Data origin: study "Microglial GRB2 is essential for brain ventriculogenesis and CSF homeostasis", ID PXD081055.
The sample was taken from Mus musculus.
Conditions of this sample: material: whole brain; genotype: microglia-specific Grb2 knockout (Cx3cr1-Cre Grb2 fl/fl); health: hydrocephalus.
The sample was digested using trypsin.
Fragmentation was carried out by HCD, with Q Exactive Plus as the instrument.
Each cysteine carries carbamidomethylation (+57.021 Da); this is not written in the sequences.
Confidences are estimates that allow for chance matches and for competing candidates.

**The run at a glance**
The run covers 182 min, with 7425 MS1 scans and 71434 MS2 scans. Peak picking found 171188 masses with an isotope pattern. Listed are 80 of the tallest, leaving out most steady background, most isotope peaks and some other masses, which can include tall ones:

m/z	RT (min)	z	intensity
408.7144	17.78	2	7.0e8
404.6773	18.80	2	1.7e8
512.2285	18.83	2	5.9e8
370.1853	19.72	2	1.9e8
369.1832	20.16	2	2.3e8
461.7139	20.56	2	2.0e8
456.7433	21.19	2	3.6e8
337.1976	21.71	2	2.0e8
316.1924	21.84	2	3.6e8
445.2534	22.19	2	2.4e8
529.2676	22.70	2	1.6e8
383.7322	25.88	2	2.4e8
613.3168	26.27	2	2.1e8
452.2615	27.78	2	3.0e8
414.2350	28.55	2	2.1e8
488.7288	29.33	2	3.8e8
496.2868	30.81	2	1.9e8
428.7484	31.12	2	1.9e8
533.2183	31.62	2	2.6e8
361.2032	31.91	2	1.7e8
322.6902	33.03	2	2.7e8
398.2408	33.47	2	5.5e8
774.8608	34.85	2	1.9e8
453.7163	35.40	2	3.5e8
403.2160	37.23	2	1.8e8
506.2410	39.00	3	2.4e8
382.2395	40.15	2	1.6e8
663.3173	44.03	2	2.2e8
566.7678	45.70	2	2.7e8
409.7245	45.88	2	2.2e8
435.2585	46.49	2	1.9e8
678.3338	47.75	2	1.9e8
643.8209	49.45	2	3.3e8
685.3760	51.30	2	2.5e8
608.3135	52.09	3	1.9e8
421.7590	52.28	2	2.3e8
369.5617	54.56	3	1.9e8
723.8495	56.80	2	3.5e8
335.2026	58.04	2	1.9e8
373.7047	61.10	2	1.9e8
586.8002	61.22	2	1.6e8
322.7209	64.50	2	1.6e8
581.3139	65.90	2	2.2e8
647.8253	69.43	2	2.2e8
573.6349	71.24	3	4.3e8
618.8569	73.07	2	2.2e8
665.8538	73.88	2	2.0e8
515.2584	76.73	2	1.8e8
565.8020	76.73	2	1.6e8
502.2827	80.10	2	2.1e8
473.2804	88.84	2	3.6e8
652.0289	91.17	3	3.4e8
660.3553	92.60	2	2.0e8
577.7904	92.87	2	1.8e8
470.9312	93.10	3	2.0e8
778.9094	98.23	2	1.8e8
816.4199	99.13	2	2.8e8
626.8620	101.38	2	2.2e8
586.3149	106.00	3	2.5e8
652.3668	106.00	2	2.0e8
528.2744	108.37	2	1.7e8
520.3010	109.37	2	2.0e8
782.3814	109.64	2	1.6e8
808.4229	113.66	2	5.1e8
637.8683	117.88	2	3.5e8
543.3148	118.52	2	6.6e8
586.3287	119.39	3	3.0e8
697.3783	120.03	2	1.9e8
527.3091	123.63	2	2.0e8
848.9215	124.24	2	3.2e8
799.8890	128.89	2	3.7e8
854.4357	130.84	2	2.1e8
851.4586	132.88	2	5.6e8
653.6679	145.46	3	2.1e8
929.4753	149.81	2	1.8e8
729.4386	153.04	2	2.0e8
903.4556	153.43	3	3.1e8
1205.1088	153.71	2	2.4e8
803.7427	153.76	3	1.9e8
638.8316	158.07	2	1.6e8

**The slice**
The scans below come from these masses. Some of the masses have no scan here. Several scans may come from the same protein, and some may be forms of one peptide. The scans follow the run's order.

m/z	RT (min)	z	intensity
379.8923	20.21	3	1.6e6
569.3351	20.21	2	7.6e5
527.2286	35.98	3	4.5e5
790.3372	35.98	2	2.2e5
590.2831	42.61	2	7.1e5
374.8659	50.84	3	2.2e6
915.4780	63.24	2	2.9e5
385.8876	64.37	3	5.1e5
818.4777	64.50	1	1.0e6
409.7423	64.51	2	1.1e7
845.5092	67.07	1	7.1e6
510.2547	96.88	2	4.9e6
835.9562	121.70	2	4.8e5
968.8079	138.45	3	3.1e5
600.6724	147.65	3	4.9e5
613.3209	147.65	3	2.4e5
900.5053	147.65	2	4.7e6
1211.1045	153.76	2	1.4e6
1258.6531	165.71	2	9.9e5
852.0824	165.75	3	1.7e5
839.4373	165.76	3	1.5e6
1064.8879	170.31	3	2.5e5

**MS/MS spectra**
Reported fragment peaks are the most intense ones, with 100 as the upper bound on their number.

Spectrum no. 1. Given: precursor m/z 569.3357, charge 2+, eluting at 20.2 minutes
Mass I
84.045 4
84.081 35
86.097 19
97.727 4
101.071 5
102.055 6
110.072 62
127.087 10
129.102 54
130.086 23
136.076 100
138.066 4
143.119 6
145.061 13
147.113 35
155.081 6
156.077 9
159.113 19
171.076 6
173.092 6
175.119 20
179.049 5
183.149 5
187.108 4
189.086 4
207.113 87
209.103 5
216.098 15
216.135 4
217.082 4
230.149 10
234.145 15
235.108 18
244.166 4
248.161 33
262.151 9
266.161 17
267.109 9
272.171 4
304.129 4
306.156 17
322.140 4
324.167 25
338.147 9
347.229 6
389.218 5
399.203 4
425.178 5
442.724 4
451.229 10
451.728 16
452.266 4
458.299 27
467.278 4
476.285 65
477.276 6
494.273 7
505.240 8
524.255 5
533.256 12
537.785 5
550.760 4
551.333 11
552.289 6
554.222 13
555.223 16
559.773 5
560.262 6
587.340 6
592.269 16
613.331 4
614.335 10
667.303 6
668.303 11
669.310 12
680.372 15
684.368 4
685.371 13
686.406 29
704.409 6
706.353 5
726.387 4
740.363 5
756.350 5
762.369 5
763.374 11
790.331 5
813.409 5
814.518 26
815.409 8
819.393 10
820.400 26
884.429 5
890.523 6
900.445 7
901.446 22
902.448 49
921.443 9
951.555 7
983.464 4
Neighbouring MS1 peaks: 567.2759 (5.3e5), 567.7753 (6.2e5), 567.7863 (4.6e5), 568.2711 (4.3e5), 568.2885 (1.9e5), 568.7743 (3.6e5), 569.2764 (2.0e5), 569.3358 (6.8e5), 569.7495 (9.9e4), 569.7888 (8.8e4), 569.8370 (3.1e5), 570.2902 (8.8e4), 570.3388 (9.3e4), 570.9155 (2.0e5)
Proposed peptide: SVHKVEPITK
Reliability: near certain
Competing matches: n/a
Protein: Proteasome subunit alpha type-2 (Psma2, P49722)
Assigned peaks: 84.05 (imm(E-H2O)), 84.08 (imm(K-NH3)), 86.10 (imm(L/I)), 102.06 (imm(E)), 110.07 (imm(H)), 129.10 (y1-H2O), 130.09 (y1-NH3), 147.11 (y1), 159.11 (a2), 187.11 (b2), 230.15 (y2-H2O), 248.16 (y2), 306.16 (b3-H2O), 324.17 (b3), 389.22 (b7++), 452.27 (b4), 458.30 (y4), 467.28 (y8-H2O++), 476.29 (y8++), 494.27 (int(HKVE)), 551.33 (b5), 587.34 (y5), 680.37 (b6), 686.41 (y6), 814.52 (y7), 890.52 (b8), 951.56 (y8)

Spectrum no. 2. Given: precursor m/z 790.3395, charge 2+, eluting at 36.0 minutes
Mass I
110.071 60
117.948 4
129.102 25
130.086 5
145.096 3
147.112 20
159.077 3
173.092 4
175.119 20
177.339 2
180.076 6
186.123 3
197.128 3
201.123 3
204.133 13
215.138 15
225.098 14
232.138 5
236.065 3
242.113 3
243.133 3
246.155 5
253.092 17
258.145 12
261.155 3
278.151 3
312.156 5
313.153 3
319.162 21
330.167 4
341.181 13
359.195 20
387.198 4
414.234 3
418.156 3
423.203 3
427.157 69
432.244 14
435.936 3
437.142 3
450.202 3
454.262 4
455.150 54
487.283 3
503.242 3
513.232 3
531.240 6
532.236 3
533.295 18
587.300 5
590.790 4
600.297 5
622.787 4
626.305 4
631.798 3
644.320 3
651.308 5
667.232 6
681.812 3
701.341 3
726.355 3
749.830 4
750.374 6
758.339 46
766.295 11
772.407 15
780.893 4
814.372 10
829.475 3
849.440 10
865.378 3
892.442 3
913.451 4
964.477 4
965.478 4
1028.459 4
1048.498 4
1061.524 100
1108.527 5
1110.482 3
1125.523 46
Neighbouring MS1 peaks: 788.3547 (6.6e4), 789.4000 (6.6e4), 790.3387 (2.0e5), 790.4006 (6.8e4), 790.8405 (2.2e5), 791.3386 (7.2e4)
Proposed peptide: SDDHPDVVYETM(ox)R
Reliability: near certain
Competing matches: n/a
Protein: DCC-interacting protein 13-alpha (Appl1, Q8K3H0)
Assigned peaks: 110.07 (imm(H)), 175.12 (y1), 312.16 (int(PDV)), 423.20 (y3), 427.16 (a4), 437.14 (b4-H2O), 455.15 (b4), 622.79 (y10-H2O++), 631.80 (y10++), 651.31 (y5-CH4SO), 667.23 (b6), 750.37 (y6-CH4SO), 758.34 (prec-CH4SO++), 766.30 (b7), 814.37 (y6), 865.38 (b8), 913.45 (y7), 964.48 (y8-CH4SO), 965.48 (y8-CH4SO isotope), 1028.46 (y8), 1061.52 (y9-CH4SO), 1125.52 (y9)

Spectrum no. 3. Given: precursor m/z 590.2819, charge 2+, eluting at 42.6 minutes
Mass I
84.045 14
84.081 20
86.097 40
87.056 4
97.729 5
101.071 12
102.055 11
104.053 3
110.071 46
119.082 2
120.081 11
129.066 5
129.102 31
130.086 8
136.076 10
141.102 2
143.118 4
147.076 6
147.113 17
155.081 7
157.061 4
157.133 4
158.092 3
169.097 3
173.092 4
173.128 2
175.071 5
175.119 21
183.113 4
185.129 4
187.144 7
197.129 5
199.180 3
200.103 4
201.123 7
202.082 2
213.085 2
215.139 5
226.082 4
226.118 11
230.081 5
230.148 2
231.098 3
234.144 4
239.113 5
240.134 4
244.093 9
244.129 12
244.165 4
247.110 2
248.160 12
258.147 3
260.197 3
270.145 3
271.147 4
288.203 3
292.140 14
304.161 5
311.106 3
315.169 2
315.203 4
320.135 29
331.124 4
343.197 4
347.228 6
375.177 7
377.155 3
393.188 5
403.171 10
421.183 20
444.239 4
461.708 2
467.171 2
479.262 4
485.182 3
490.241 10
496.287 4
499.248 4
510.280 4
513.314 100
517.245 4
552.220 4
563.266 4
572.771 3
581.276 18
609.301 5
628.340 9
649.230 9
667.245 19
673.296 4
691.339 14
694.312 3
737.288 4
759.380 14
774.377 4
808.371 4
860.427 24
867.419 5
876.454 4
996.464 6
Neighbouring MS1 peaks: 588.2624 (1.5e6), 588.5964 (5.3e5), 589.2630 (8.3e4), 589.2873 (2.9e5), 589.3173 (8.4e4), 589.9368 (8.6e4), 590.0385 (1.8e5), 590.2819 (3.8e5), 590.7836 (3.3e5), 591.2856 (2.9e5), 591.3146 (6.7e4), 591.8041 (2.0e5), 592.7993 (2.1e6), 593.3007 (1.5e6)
Proposed peptide: (pyro)-QAHTMDPQLR
Reliability: near certain
Competing matches: n/a
Protein: Fatty acid synthase (Fasn, P19096)
Assigned peaks: 84.05 (a1), 86.10 (imm(L/I)), 101.07 (imm(Q)), 104.05 (imm(M)), 110.07 (imm(H)), 155.08 (a2), 158.09 (y1-NH3), 175.12 (y1), 213.09 (int(DP)), 226.12 (int(PQ)), 239.11 (int(HT)), 288.20 (y2), 292.14 (a3), 320.14 (b3), 393.19 (a4), 403.17 (b4-H2O), 421.18 (b4), 485.18 (int(HTMD)), 490.24 (y8-H2O++), 496.29 (y4-NH3), 499.25 (y8++), 513.31 (y4), 552.22 (b5), 581.28 (prec-H2O++), 628.34 (y5), 667.25 (b6), 759.38 (y6), 860.43 (y7)

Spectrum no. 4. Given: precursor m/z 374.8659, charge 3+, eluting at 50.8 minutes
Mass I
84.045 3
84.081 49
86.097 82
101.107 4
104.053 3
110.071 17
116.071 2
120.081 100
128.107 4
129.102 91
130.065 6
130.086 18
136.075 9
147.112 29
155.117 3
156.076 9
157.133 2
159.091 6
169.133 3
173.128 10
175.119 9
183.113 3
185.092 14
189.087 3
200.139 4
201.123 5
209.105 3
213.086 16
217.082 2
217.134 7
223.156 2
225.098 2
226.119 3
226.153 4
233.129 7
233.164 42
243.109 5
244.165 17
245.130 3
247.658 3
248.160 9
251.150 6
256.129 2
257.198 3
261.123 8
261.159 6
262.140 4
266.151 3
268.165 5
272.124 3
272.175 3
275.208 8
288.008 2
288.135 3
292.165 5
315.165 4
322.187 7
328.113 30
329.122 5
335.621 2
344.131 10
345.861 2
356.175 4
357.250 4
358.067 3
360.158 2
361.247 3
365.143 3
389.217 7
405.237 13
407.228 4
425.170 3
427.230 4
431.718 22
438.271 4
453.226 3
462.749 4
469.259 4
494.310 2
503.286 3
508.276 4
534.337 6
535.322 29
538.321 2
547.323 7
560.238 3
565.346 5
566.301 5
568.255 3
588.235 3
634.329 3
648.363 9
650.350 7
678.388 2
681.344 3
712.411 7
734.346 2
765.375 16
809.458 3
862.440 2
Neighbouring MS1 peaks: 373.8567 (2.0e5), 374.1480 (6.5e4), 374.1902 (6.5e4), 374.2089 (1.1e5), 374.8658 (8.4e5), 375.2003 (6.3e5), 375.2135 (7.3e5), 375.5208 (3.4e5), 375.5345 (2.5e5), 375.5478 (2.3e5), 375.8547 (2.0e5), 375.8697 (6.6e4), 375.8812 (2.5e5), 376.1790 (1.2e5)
Proposed peptide: LFPDDPYKK
Reliability: near certain
Competing matches: n/a
Protein: Glutathione S-transferase omega-1 (Gsto1, O09131)
Assigned peaks: 84.08 (imm(K-NH3)), 86.10 (imm(L/I)), 101.11 (imm(K)), 120.08 (imm(F)), 129.10 (y1-H2O), 130.09 (y1-NH3), 136.08 (imm(Y)), 147.11 (y1), 233.16 (a2), 257.20 (y2-H2O), 261.16 (b2), 268.17 (y4++), 275.21 (y2), 328.11 (int(PDD)), 389.22 (int(PYK)), 431.72 (y7++), 438.27 (y3), 535.32 (y4), 650.35 (y5), 765.38 (y6)

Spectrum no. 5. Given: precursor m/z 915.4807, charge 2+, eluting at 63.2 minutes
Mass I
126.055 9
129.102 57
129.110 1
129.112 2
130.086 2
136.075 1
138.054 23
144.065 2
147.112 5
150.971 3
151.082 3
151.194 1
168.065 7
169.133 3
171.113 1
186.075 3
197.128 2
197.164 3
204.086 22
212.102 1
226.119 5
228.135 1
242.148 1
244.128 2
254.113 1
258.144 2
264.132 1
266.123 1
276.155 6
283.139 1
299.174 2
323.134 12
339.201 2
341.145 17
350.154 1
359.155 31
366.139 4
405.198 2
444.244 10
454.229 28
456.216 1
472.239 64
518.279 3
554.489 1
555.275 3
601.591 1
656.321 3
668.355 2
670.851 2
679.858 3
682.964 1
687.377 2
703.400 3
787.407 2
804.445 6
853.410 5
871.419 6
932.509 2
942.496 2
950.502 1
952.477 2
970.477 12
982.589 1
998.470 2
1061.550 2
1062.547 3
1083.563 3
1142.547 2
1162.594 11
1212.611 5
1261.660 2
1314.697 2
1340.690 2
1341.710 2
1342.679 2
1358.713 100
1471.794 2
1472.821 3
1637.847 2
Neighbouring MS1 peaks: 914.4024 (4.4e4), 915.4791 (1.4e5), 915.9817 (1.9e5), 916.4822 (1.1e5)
Proposed peptide: DDKIPVTEQTSQVIEK
Reliability: near certain
Competing matches: n/a
Protein: Endoplasmic reticulum junction formation protein lunapark (Lnpk, Q7TQ95)
Assigned peaks: 129.10 (y1-H2O), 130.09 (y1-NH3), 147.11 (y1), 169.13 (int(PV-CO)), 197.13 (int(PV)), 228.14 (int(QV)), 244.13 (int(DK)), 258.14 (y2-H2O), 276.16 (y2), 341.15 (b3-H2O), 359.16 (b3), 444.24 (a4), 454.23 (b4-H2O), 472.24 (b4), 555.28 (b10-H2O++), 656.32 (int(PVTEQT)), 668.36 (b6), 670.85 (y12-H2O++), 679.86 (y12++), 703.40 (y6), 804.45 (y7), 932.51 (y8), 1061.55 (y9), 1162.59 (y10), 1261.66 (y11), 1340.69 (y12-H2O), 1358.71 (y12), 1471.79 (y13)

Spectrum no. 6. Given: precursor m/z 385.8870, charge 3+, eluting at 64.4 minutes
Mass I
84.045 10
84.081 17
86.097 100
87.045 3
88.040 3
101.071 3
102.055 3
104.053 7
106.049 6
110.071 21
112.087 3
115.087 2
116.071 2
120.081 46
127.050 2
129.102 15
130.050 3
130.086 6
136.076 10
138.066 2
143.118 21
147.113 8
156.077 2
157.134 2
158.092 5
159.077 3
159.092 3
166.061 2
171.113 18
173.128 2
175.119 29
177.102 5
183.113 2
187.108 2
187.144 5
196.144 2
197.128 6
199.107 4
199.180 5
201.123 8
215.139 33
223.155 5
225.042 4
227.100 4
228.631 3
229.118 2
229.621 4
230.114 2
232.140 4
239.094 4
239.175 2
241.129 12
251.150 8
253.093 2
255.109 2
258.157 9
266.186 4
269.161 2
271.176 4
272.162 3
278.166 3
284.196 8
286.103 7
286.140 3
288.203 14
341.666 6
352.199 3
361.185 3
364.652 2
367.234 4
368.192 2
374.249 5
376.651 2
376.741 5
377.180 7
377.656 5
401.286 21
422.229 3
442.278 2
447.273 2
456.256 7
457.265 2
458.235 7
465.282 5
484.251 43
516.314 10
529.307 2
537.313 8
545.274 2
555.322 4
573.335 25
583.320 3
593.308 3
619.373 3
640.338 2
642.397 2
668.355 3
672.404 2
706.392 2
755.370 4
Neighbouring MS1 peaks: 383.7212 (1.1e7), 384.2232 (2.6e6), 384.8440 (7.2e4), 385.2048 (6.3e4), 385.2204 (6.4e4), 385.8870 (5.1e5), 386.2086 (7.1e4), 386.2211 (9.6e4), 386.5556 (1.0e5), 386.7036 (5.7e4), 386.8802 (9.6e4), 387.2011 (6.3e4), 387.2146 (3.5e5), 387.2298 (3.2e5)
Proposed peptide: TRPEVGDLLR
Reliability: near certain
Competing matches: n/a
Protein: Chaperone Ric-8A (Ric8a, Q3TIR3)
Assigned peaks: 84.05 (imm(E-H2O)), 86.10 (imm(L/I)), 88.04 (imm(D)), 102.06 (imm(E)), 112.09 (imm(R-NH3)), 158.09 (y1-NH3), 175.12 (y1), 241.13 (b2-NH3), 258.16 (b2), 271.18 (y2-NH3), 278.17 (y5-H2O++), 286.14 (int(EVG)), 288.20 (y2), 401.29 (y3), 456.26 (a4), 484.25 (b4), 516.31 (y4), 555.32 (y5-H2O), 573.34 (y5), 583.32 (b5), 640.34 (b6), 672.40 (y6), 755.37 (b7)

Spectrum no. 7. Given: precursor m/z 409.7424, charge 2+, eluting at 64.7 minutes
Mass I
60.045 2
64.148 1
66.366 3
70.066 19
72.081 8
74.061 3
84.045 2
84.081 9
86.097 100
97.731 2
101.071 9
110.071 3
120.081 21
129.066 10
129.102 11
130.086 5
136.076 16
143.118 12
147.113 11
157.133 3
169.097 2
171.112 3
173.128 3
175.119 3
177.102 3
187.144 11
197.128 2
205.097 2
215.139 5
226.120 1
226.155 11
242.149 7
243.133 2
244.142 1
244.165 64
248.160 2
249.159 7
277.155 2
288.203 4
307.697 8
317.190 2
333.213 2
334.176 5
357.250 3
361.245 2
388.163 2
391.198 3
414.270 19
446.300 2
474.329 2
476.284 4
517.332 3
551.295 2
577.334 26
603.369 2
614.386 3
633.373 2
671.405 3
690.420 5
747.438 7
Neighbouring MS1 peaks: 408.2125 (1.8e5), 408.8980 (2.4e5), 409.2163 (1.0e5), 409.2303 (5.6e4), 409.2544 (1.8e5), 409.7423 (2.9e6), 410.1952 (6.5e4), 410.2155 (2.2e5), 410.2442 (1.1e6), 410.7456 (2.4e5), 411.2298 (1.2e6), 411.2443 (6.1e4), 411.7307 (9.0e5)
Proposed peptide: AGLYGLPK
Reliability: near certain
Competing matches: n/a
Protein: Fatty acid synthase (Fasn, P19096)
Assigned peaks: 70.07 (imm(P)), 84.08 (imm(K-NH3)), 86.10 (imm(L/I)), 101.07 (a2), 129.07 (b2), 129.10 (y1-H2O), 130.09 (y1-NH3), 136.08 (imm(Y)), 143.12 (int(GL-CO)), 147.11 (y1), 171.11 (int(GL)), 226.16 (y2-H2O), 242.15 (b3), 244.17 (y2), 249.16 (int(LY-CO)), 277.16 (int(LY)), 334.18 (int(GLY)), 357.25 (y3), 391.20 (int(GLYG)), 414.27 (y4), 577.33 (y5), 690.42 (y6), 747.44 (y7)
Another precursor seems to contribute: FGPALSVK (2+), giving 205.10 (b2), 333.21 (y3), 446.30 (y4), 517.33 (y5), 614.39 (y6), 671.41 (y7)

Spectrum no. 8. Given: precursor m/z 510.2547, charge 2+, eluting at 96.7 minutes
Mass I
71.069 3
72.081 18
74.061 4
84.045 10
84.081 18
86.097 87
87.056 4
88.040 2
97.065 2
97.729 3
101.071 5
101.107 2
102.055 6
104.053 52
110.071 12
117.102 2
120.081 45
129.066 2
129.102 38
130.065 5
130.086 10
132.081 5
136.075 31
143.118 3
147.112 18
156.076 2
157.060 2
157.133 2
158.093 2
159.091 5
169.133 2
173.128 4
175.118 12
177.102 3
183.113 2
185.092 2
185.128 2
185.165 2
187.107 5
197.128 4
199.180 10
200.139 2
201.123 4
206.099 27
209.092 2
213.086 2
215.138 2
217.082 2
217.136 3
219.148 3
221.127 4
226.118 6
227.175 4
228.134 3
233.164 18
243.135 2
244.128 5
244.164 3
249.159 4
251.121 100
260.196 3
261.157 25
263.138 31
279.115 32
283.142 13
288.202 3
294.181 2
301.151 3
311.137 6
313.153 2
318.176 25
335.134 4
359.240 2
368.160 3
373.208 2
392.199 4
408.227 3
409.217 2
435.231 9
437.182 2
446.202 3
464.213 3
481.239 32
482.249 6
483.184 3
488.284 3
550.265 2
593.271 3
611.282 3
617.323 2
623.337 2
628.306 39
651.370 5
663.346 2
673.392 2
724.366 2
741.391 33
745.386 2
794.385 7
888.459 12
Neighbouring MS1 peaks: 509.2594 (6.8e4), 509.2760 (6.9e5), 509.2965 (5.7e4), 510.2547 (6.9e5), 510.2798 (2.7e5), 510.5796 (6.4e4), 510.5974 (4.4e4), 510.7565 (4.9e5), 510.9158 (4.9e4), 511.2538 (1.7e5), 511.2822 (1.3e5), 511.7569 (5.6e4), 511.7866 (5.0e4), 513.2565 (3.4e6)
Proposed peptide: MFIFYGNK
Reliability: near certain
Competing matches: n/a
Protein: AP-2 complex subunit alpha-2 (Ap2a2, P17427)
Assigned peaks: 84.08 (imm(K-NH3)), 86.10 (imm(L/I)), 87.06 (imm(N)), 101.11 (imm(K)), 104.05 (imm(M)), 120.08 (imm(F)), 129.10 (y1-H2O), 130.09 (y1-NH3), 136.08 (imm(Y)), 147.11 (y1), 244.13 (y2-NH3), 251.12 (a2), 261.16 (y2), 279.12 (b2), 283.14 (int(FY-CO)), 301.15 (y3-NH3), 311.14 (int(FY)), 318.18 (y3), 335.13 (int(YGN)), 368.16 (int(FYG)), 392.20 (b3), 408.23 (int(FIF)), 464.21 (y4-NH3), 481.24 (y4), 611.28 (y5-NH3), 628.31 (y5), 724.37 (y6-NH3), 741.39 (y6), 888.46 (y7)

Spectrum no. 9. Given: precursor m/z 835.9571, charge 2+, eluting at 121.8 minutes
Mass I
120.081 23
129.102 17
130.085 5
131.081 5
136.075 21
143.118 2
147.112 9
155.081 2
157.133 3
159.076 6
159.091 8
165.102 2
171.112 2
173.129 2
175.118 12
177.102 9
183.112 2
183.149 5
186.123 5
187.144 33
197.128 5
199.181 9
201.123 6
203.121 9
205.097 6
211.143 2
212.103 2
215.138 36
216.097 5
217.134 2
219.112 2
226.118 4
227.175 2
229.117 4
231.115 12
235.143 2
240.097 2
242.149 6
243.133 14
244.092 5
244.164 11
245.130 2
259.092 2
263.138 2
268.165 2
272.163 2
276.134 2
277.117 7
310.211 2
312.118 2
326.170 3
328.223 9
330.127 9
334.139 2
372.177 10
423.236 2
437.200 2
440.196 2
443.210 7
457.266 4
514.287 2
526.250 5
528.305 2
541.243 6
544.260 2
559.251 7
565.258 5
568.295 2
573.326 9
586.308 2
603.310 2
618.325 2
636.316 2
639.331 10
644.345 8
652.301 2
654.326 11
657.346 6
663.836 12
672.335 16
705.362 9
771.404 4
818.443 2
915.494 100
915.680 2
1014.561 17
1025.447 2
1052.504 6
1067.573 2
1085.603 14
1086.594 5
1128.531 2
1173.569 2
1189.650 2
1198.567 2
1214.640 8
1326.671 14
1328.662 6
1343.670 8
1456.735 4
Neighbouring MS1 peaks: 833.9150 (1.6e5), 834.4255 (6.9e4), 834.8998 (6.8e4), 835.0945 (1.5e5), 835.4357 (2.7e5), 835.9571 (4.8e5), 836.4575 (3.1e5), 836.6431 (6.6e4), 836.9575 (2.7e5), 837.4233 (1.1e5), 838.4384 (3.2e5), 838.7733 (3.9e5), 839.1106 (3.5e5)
Proposed peptide: TLLEEAVPLSCTLPK
Reliability: near certain
Competing matches: n/a
Protein: CAP-Gly domain-containing linker protein 3 (Clip3, B9EHT4)
Assigned peaks: 129.10 (y1-H2O), 130.09 (y1-NH3), 143.12 (int(AV-CO)), 147.11 (y1), 171.11 (int(AV)), 173.13 (int(LS-CO)), 183.11 (int(LS-H2O)), 183.15 (int(PL-CO)), 187.14 (a2), 197.13 (b2-H2O), 199.18 (int(LL-CO)), 201.12 (int(LS)), 211.14 (int(PL)), 215.14 (b2), 227.18 (int(LL)), 243.13 (int(LE)), 244.16 (y2), 259.09 (int(EE)), 268.17 (int(AVP)), 310.21 (b3-H2O), 312.12 (int(EEA-H2O)), 328.22 (b3), 330.13 (int(EEA)), 372.18 (int(LEE)), 443.21 (int(LEEA)), 457.27 (b4), 559.25 (int(PLSCT)), 568.30 (b5-H2O), 586.31 (b5), 618.33 (y5), 639.33 (b6-H2O), 657.35 (b6), 663.84 (y12-NH3++), 672.34 (y12++), 705.36 (y6), 818.44 (y7), 915.49 (y8), 1014.56 (y9), 1067.57 (y10-H2O), 1085.60 (y10), 1214.64 (y11), 1326.67 (y12-NH3), 1343.67 (y12)

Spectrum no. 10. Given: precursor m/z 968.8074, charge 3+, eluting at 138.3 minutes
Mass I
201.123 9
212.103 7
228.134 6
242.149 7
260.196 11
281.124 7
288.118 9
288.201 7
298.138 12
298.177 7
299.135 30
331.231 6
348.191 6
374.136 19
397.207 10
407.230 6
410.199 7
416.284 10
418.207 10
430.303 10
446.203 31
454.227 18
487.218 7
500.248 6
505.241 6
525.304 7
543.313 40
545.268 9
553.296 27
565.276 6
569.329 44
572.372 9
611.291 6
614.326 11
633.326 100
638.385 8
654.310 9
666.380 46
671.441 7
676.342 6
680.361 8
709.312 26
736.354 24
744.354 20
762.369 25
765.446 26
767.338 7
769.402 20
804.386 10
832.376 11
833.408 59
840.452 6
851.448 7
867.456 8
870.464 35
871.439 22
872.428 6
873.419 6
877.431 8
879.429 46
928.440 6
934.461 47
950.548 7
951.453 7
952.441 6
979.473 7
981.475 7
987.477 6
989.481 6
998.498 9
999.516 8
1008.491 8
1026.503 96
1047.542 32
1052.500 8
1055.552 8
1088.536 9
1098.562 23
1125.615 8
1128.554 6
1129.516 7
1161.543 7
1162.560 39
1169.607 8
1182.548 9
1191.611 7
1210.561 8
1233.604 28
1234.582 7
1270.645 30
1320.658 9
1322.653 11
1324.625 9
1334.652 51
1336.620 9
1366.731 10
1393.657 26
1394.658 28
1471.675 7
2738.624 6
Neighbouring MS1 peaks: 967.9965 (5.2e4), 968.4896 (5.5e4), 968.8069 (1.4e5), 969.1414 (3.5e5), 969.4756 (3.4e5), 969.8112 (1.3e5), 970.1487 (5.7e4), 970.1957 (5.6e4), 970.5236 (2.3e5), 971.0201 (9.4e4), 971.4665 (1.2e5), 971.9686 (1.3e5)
Proposed peptide: GETHQGVGLFPSNFVTADLTAEPEM(ox)IK
Reliability: near certain
Competing matches: n/a
Protein: Signal transducing adapter molecule 1 (Stam, P70297)
Assigned peaks: 201.12 (int(VT)), 260.20 (y2), 281.12 (int(PSN-H2O)), 288.12 (b3), 298.14 (int(AEP)), 299.14 (int(PSN)), 348.19 (int(FVT)), 374.14 (int(PEM(ox))), 407.23 (y3), 446.20 (int(FPSN)), 487.22 (int(PEM(ox)I)), 505.24 (b10-NH3++), 545.27 (int(PSNFV)), 569.33 (y5-CH4SO), 633.33 (y5), 654.31 (b13-NH3++), 736.35 (b14++), 744.35 (y6-H2O), 762.37 (y6), 833.41 (y7), 879.43 (b9), 934.46 (y8), 998.50 (a10), 1008.49 (b10-H2O), 1026.50 (b10), 1047.54 (y9), 1098.56 (y20++), 1162.56 (y10), 1169.61 (y11-CH4SO), 1233.60 (y11), 1270.65 (y12-CH4SO), 1324.63 (b13), 1334.65 (y12), 1471.68 (b14)

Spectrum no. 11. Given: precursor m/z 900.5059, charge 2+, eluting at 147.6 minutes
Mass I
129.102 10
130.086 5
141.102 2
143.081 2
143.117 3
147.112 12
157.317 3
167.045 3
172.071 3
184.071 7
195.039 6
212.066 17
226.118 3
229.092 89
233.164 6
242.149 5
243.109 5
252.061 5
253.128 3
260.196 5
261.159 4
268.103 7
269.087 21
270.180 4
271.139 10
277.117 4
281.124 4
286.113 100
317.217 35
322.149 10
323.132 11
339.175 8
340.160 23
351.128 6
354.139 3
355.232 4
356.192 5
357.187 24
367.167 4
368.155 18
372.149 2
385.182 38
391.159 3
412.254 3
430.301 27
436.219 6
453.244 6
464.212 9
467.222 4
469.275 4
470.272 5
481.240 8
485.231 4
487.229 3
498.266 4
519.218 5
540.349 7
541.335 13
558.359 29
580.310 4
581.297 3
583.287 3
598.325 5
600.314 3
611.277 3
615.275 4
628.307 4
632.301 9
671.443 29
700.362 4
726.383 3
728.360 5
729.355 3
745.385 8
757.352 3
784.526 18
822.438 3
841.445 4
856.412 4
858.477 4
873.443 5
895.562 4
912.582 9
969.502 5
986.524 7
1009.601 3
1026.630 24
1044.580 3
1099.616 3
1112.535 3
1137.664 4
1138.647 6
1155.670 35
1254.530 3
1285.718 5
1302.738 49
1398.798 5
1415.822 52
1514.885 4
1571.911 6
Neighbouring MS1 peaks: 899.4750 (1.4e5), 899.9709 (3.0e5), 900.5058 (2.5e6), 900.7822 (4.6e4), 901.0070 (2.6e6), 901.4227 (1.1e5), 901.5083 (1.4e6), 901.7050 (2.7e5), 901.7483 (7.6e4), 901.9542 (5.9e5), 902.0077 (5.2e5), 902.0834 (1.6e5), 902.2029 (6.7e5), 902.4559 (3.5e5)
Proposed peptide: NNGVLFENQLLQIGLK
Reliability: near certain
Competing matches: n/a
Protein: AP-2 complex subunit alpha-2 (Ap2a2, P17427)
Assigned peaks: 129.10 (y1-H2O), 130.09 (y1-NH3), 147.11 (y1), 172.07 (int(NG)), 212.07 (b2-NH3), 229.09 (b2), 233.16 (int(LF-CO)), 242.15 (int(QL)), 243.11 (int(NQ)), 260.20 (y2), 261.16 (int(LF)), 268.10 (b3-H2O), 269.09 (b3-NH3), 270.18 (int(GVL)), 271.14 (int(NGV)), 277.12 (int(FE)), 286.11 (b3), 317.22 (y3), 354.14 (int(ENQ-H2O)), 355.23 (int(QLL)), 356.19 (int(NQL)), 357.19 (a4), 367.17 (b4-H2O), 368.16 (b4-NH3), 372.15 (int(ENQ)), 385.18 (b4), 391.16 (int(FEN)), 412.25 (int(LQIG)), 430.30 (y4), 469.28 (int(NQLL)), 470.27 (a5), 481.24 (b5-NH3), 485.23 (int(ENQL)), 498.27 (b5), 519.22 (int(FENQ)), 541.34 (y5-NH3), 558.36 (y5), 628.31 (b6-NH3), 671.44 (y6), 757.35 (b7-NH3), 784.53 (y7), 895.56 (y8-NH3), 912.58 (y8), 1009.60 (y9-NH3), 1026.63 (y9), 1112.54 (b10-NH3), 1137.66 (y10-H2O), 1138.65 (y10-NH3), 1155.67 (y10), 1285.72 (y11-NH3), 1302.74 (y11), 1398.80 (y12-NH3), 1415.82 (y12), 1514.89 (y13), 1571.91 (y14)

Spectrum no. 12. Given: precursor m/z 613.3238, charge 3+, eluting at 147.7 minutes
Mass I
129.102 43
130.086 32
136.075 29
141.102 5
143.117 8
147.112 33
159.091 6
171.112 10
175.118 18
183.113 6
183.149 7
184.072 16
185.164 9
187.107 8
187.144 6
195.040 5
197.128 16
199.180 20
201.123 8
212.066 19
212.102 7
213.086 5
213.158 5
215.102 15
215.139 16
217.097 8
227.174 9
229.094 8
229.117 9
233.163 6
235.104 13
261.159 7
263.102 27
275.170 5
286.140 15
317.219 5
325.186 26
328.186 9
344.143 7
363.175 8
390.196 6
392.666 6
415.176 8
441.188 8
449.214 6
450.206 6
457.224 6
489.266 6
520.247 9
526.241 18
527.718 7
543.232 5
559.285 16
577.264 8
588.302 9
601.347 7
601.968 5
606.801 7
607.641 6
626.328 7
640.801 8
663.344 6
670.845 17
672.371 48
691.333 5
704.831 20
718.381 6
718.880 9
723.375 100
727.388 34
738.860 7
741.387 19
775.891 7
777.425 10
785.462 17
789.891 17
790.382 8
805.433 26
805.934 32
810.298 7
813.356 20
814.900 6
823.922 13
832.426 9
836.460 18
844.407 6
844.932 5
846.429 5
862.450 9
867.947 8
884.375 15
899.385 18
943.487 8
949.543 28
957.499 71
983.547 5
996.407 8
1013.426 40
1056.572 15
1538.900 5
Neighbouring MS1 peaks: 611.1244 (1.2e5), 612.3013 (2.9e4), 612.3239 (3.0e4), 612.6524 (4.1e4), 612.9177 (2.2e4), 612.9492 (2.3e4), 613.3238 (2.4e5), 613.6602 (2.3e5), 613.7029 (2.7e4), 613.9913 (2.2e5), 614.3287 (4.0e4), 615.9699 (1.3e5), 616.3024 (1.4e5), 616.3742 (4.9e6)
Proposed peptide: FDLGLEDVLIPHVDAGK
Reliability: very likely
Competing matches: n/a
Assigned peaks: 129.10 (y1-H2O), 130.09 (y1-NH3), 147.11 (y1), 187.11 (y2-NH3), 235.10 (a2), 263.10 (b2), 275.17 (y3), 286.14 (int(DLG)), 328.19 (int(DVL)), 344.14 (int(EDV)), 390.20 (y4), 449.21 (int(PHVD)), 489.27 (y5), 520.25 (int(PHVDA)), 626.33 (y6), 723.38 (y7), 836.46 (y8), 846.43 (b16++), 949.54 (y9)

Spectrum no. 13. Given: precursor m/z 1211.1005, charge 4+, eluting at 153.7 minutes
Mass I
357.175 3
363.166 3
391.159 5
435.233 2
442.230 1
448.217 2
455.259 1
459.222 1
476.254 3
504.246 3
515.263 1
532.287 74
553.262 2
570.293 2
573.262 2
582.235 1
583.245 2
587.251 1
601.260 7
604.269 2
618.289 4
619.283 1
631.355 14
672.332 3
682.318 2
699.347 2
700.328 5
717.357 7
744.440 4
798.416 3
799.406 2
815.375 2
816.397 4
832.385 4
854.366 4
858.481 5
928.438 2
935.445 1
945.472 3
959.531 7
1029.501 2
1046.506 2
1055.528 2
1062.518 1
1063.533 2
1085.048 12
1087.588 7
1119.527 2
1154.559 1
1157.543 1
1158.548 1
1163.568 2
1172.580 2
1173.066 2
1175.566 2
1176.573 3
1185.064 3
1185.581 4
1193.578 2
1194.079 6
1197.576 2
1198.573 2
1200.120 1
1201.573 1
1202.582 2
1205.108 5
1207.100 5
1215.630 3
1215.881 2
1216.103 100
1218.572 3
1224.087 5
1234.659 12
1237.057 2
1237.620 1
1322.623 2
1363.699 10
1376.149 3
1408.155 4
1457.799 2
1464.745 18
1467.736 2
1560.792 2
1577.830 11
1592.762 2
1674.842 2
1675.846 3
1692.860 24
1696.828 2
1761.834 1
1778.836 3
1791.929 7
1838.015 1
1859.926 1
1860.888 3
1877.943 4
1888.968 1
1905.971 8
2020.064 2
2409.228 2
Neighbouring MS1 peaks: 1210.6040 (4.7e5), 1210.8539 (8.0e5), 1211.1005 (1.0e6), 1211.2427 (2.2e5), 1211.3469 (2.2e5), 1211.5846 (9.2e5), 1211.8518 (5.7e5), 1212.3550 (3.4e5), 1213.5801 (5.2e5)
Proposed peptide: no confident match

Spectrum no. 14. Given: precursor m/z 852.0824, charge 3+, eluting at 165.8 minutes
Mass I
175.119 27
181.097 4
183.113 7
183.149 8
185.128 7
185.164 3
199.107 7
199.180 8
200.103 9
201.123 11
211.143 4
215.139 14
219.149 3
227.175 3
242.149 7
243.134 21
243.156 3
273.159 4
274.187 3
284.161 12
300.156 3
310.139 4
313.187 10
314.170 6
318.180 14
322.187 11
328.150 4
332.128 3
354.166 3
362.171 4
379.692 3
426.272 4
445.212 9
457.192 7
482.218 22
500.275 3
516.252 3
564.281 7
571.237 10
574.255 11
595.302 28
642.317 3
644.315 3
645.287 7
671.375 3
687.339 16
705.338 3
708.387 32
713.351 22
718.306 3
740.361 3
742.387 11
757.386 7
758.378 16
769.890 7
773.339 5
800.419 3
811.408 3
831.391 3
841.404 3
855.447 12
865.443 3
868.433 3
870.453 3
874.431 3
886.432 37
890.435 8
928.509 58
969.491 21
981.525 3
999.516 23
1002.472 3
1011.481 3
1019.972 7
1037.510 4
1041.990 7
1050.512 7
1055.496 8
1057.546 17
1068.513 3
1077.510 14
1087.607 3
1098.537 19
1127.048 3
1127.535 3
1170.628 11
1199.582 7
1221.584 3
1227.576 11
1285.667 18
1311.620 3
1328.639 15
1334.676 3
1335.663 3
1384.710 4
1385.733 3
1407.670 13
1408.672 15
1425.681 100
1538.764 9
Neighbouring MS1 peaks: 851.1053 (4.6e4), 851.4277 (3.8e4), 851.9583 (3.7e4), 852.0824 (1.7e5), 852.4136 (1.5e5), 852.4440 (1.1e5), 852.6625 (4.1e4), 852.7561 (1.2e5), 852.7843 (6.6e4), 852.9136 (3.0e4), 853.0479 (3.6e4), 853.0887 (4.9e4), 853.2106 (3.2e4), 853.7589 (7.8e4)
Proposed peptide: LSTVASTDILATVLEEMPPFPER with a calcium ion in place of two protons (+37.947 Da); the site is not settled
Reliability: toss-up
Competing matches: n/a
Protein: AP-2 complex subunit alpha-2 (Ap2a2, P17427), if the peptide is right
Assigned peaks: 175.12 (y1), 183.11 (b2-H2O), 201.12 (b2), 284.16 (b3-H2O), 314.17 (y5-H2O++), 742.39 (y6), 870.45 (b9-H2O), 890.44 (y15++), 1002.47 (y8), 1041.99 (y18++), 1077.51 (y19++), 1127.05 (y20++)

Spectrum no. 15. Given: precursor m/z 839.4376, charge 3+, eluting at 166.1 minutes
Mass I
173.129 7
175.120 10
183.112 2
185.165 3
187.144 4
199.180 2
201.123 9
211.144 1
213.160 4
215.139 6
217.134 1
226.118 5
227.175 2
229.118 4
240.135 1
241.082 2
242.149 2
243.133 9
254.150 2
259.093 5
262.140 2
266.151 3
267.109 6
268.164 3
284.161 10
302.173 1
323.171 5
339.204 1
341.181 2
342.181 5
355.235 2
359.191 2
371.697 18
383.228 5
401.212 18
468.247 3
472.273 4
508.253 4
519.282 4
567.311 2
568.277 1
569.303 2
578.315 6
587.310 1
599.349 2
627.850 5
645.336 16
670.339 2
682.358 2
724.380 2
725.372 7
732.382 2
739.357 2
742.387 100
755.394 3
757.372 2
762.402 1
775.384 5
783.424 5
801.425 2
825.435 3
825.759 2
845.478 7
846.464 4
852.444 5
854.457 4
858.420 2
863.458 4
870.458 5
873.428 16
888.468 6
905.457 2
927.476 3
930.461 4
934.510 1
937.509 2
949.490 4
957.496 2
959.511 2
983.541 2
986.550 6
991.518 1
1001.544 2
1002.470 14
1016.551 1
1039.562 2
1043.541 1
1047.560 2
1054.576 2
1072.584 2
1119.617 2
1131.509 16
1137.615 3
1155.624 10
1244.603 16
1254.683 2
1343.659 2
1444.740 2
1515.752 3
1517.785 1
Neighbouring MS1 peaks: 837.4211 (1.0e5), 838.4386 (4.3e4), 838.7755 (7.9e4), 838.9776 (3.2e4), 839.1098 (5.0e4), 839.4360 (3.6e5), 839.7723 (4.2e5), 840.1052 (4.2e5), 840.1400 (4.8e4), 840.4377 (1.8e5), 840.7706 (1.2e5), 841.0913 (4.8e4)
Proposed peptide: LSTVASTDILATVLEEMPPFPER
Reliability: near certain
Competing matches: n/a
Protein: AP-2 complex subunit alpha-2 (Ap2a2, P17427)
Assigned peaks: 173.13 (a2), 175.12 (y1), 183.11 (b2-H2O), 185.17 (int(VL-CO)), 199.18 (int(IL-CO)), 201.12 (b2), 213.16 (int(VL)), 215.14 (int(LE-CO)), 227.18 (int(IL)), 229.12 (int(DI)), 241.08 (int(EE-H2O)), 243.13 (int(LE)), 259.09 (int(EE)), 284.16 (b3-H2O), 302.17 (b3), 323.17 (y5++), 342.18 (int(PPF)), 359.19 (int(STVA)), 371.70 (y6++), 383.23 (b4-H2O), 401.21 (y3), 472.27 (b5), 568.28 (int(PPFPE)), 645.34 (y5), 724.38 (y6-H2O), 725.37 (y6-NH3), 742.39 (y6), 757.37 (b8-H2O), 775.38 (b8), 870.46 (b9-H2O), 873.43 (y7), 888.47 (b9), 983.54 (b10-H2O), 1001.54 (b10), 1002.47 (y8), 1054.58 (b11-H2O), 1072.58 (b11), 1131.51 (y9), 1155.62 (b12-H2O), 1244.60 (y10), 1254.68 (b13-H2O), 1343.66 (y11), 1515.75 (y13)

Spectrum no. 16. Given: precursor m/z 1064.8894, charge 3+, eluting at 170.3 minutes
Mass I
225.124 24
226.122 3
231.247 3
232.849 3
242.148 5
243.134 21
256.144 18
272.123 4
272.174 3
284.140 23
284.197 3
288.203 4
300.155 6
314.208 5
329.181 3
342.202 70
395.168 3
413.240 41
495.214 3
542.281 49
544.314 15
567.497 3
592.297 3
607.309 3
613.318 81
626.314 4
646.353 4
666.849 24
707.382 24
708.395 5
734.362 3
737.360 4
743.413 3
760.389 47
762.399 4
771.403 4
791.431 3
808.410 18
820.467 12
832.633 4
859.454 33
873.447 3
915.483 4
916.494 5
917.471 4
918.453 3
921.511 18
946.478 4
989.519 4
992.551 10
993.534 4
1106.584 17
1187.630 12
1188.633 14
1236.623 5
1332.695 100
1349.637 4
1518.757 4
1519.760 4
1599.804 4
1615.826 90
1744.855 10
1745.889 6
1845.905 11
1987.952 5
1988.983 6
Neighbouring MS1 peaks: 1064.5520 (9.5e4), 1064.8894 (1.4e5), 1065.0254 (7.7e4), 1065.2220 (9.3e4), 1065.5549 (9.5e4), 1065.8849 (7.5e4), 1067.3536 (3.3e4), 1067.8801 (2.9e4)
Proposed peptide: none found

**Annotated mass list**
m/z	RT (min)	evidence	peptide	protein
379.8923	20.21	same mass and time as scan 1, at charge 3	SVHKVEPITK	Psma2
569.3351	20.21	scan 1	SVHKVEPITK	Psma2
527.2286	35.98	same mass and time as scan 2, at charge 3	SDDHPDVVYETM(ox)R	Appl1
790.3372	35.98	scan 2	SDDHPDVVYETM(ox)R	Appl1
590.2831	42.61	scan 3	(pyro)-QAHTMDPQLR	Fasn
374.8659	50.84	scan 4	LFPDDPYKK	Gsto1
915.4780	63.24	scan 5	DDKIPVTEQTSQVIEK	Lnpk
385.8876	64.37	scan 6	TRPEVGDLLR	Ric8a
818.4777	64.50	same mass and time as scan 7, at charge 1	AGLYGLPK	Fasn
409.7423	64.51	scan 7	AGLYGLPK	Fasn
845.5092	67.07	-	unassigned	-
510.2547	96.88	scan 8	MFIFYGNK	Ap2a2
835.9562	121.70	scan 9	TLLEEAVPLSCTLPK	Clip3
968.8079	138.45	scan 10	GETHQGVGLFPSNFVTADLTAEPEM(ox)IK	Stam
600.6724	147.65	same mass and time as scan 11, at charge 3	NNGVLFENQLLQIGLK	Ap2a2
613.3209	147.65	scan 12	FDLGLEDVLIPHVDAGK	-
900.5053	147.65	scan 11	NNGVLFENQLLQIGLK	Ap2a2
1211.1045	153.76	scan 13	unassigned	-
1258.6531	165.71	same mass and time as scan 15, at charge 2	LSTVASTDILATVLEEMPPFPER	Ap2a2
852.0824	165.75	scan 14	LSTVASTDILATVLEEMPPFPER, carrying a calcium ion in place of two protons (+37.947 Da) at an undetermined site (only a guess)	Ap2a2, if the peptide is right
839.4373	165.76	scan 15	LSTVASTDILATVLEEMPPFPER	Ap2a2
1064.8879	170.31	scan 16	unassigned	-

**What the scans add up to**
- Scans 3 and 7: 2 peptides of Fatty acid synthase (Fasn, P19096). These scans cover residues 42-49 and 71-80 of its 2504 residues.
- Scans 8, 11 and 15: 3 peptides of AP-2 complex subunit alpha-2 (Ap2a2, P17427). These scans cover residues 585-607, 712-727 and 737-744 of its 938 residues. Scan 14 may belong here too.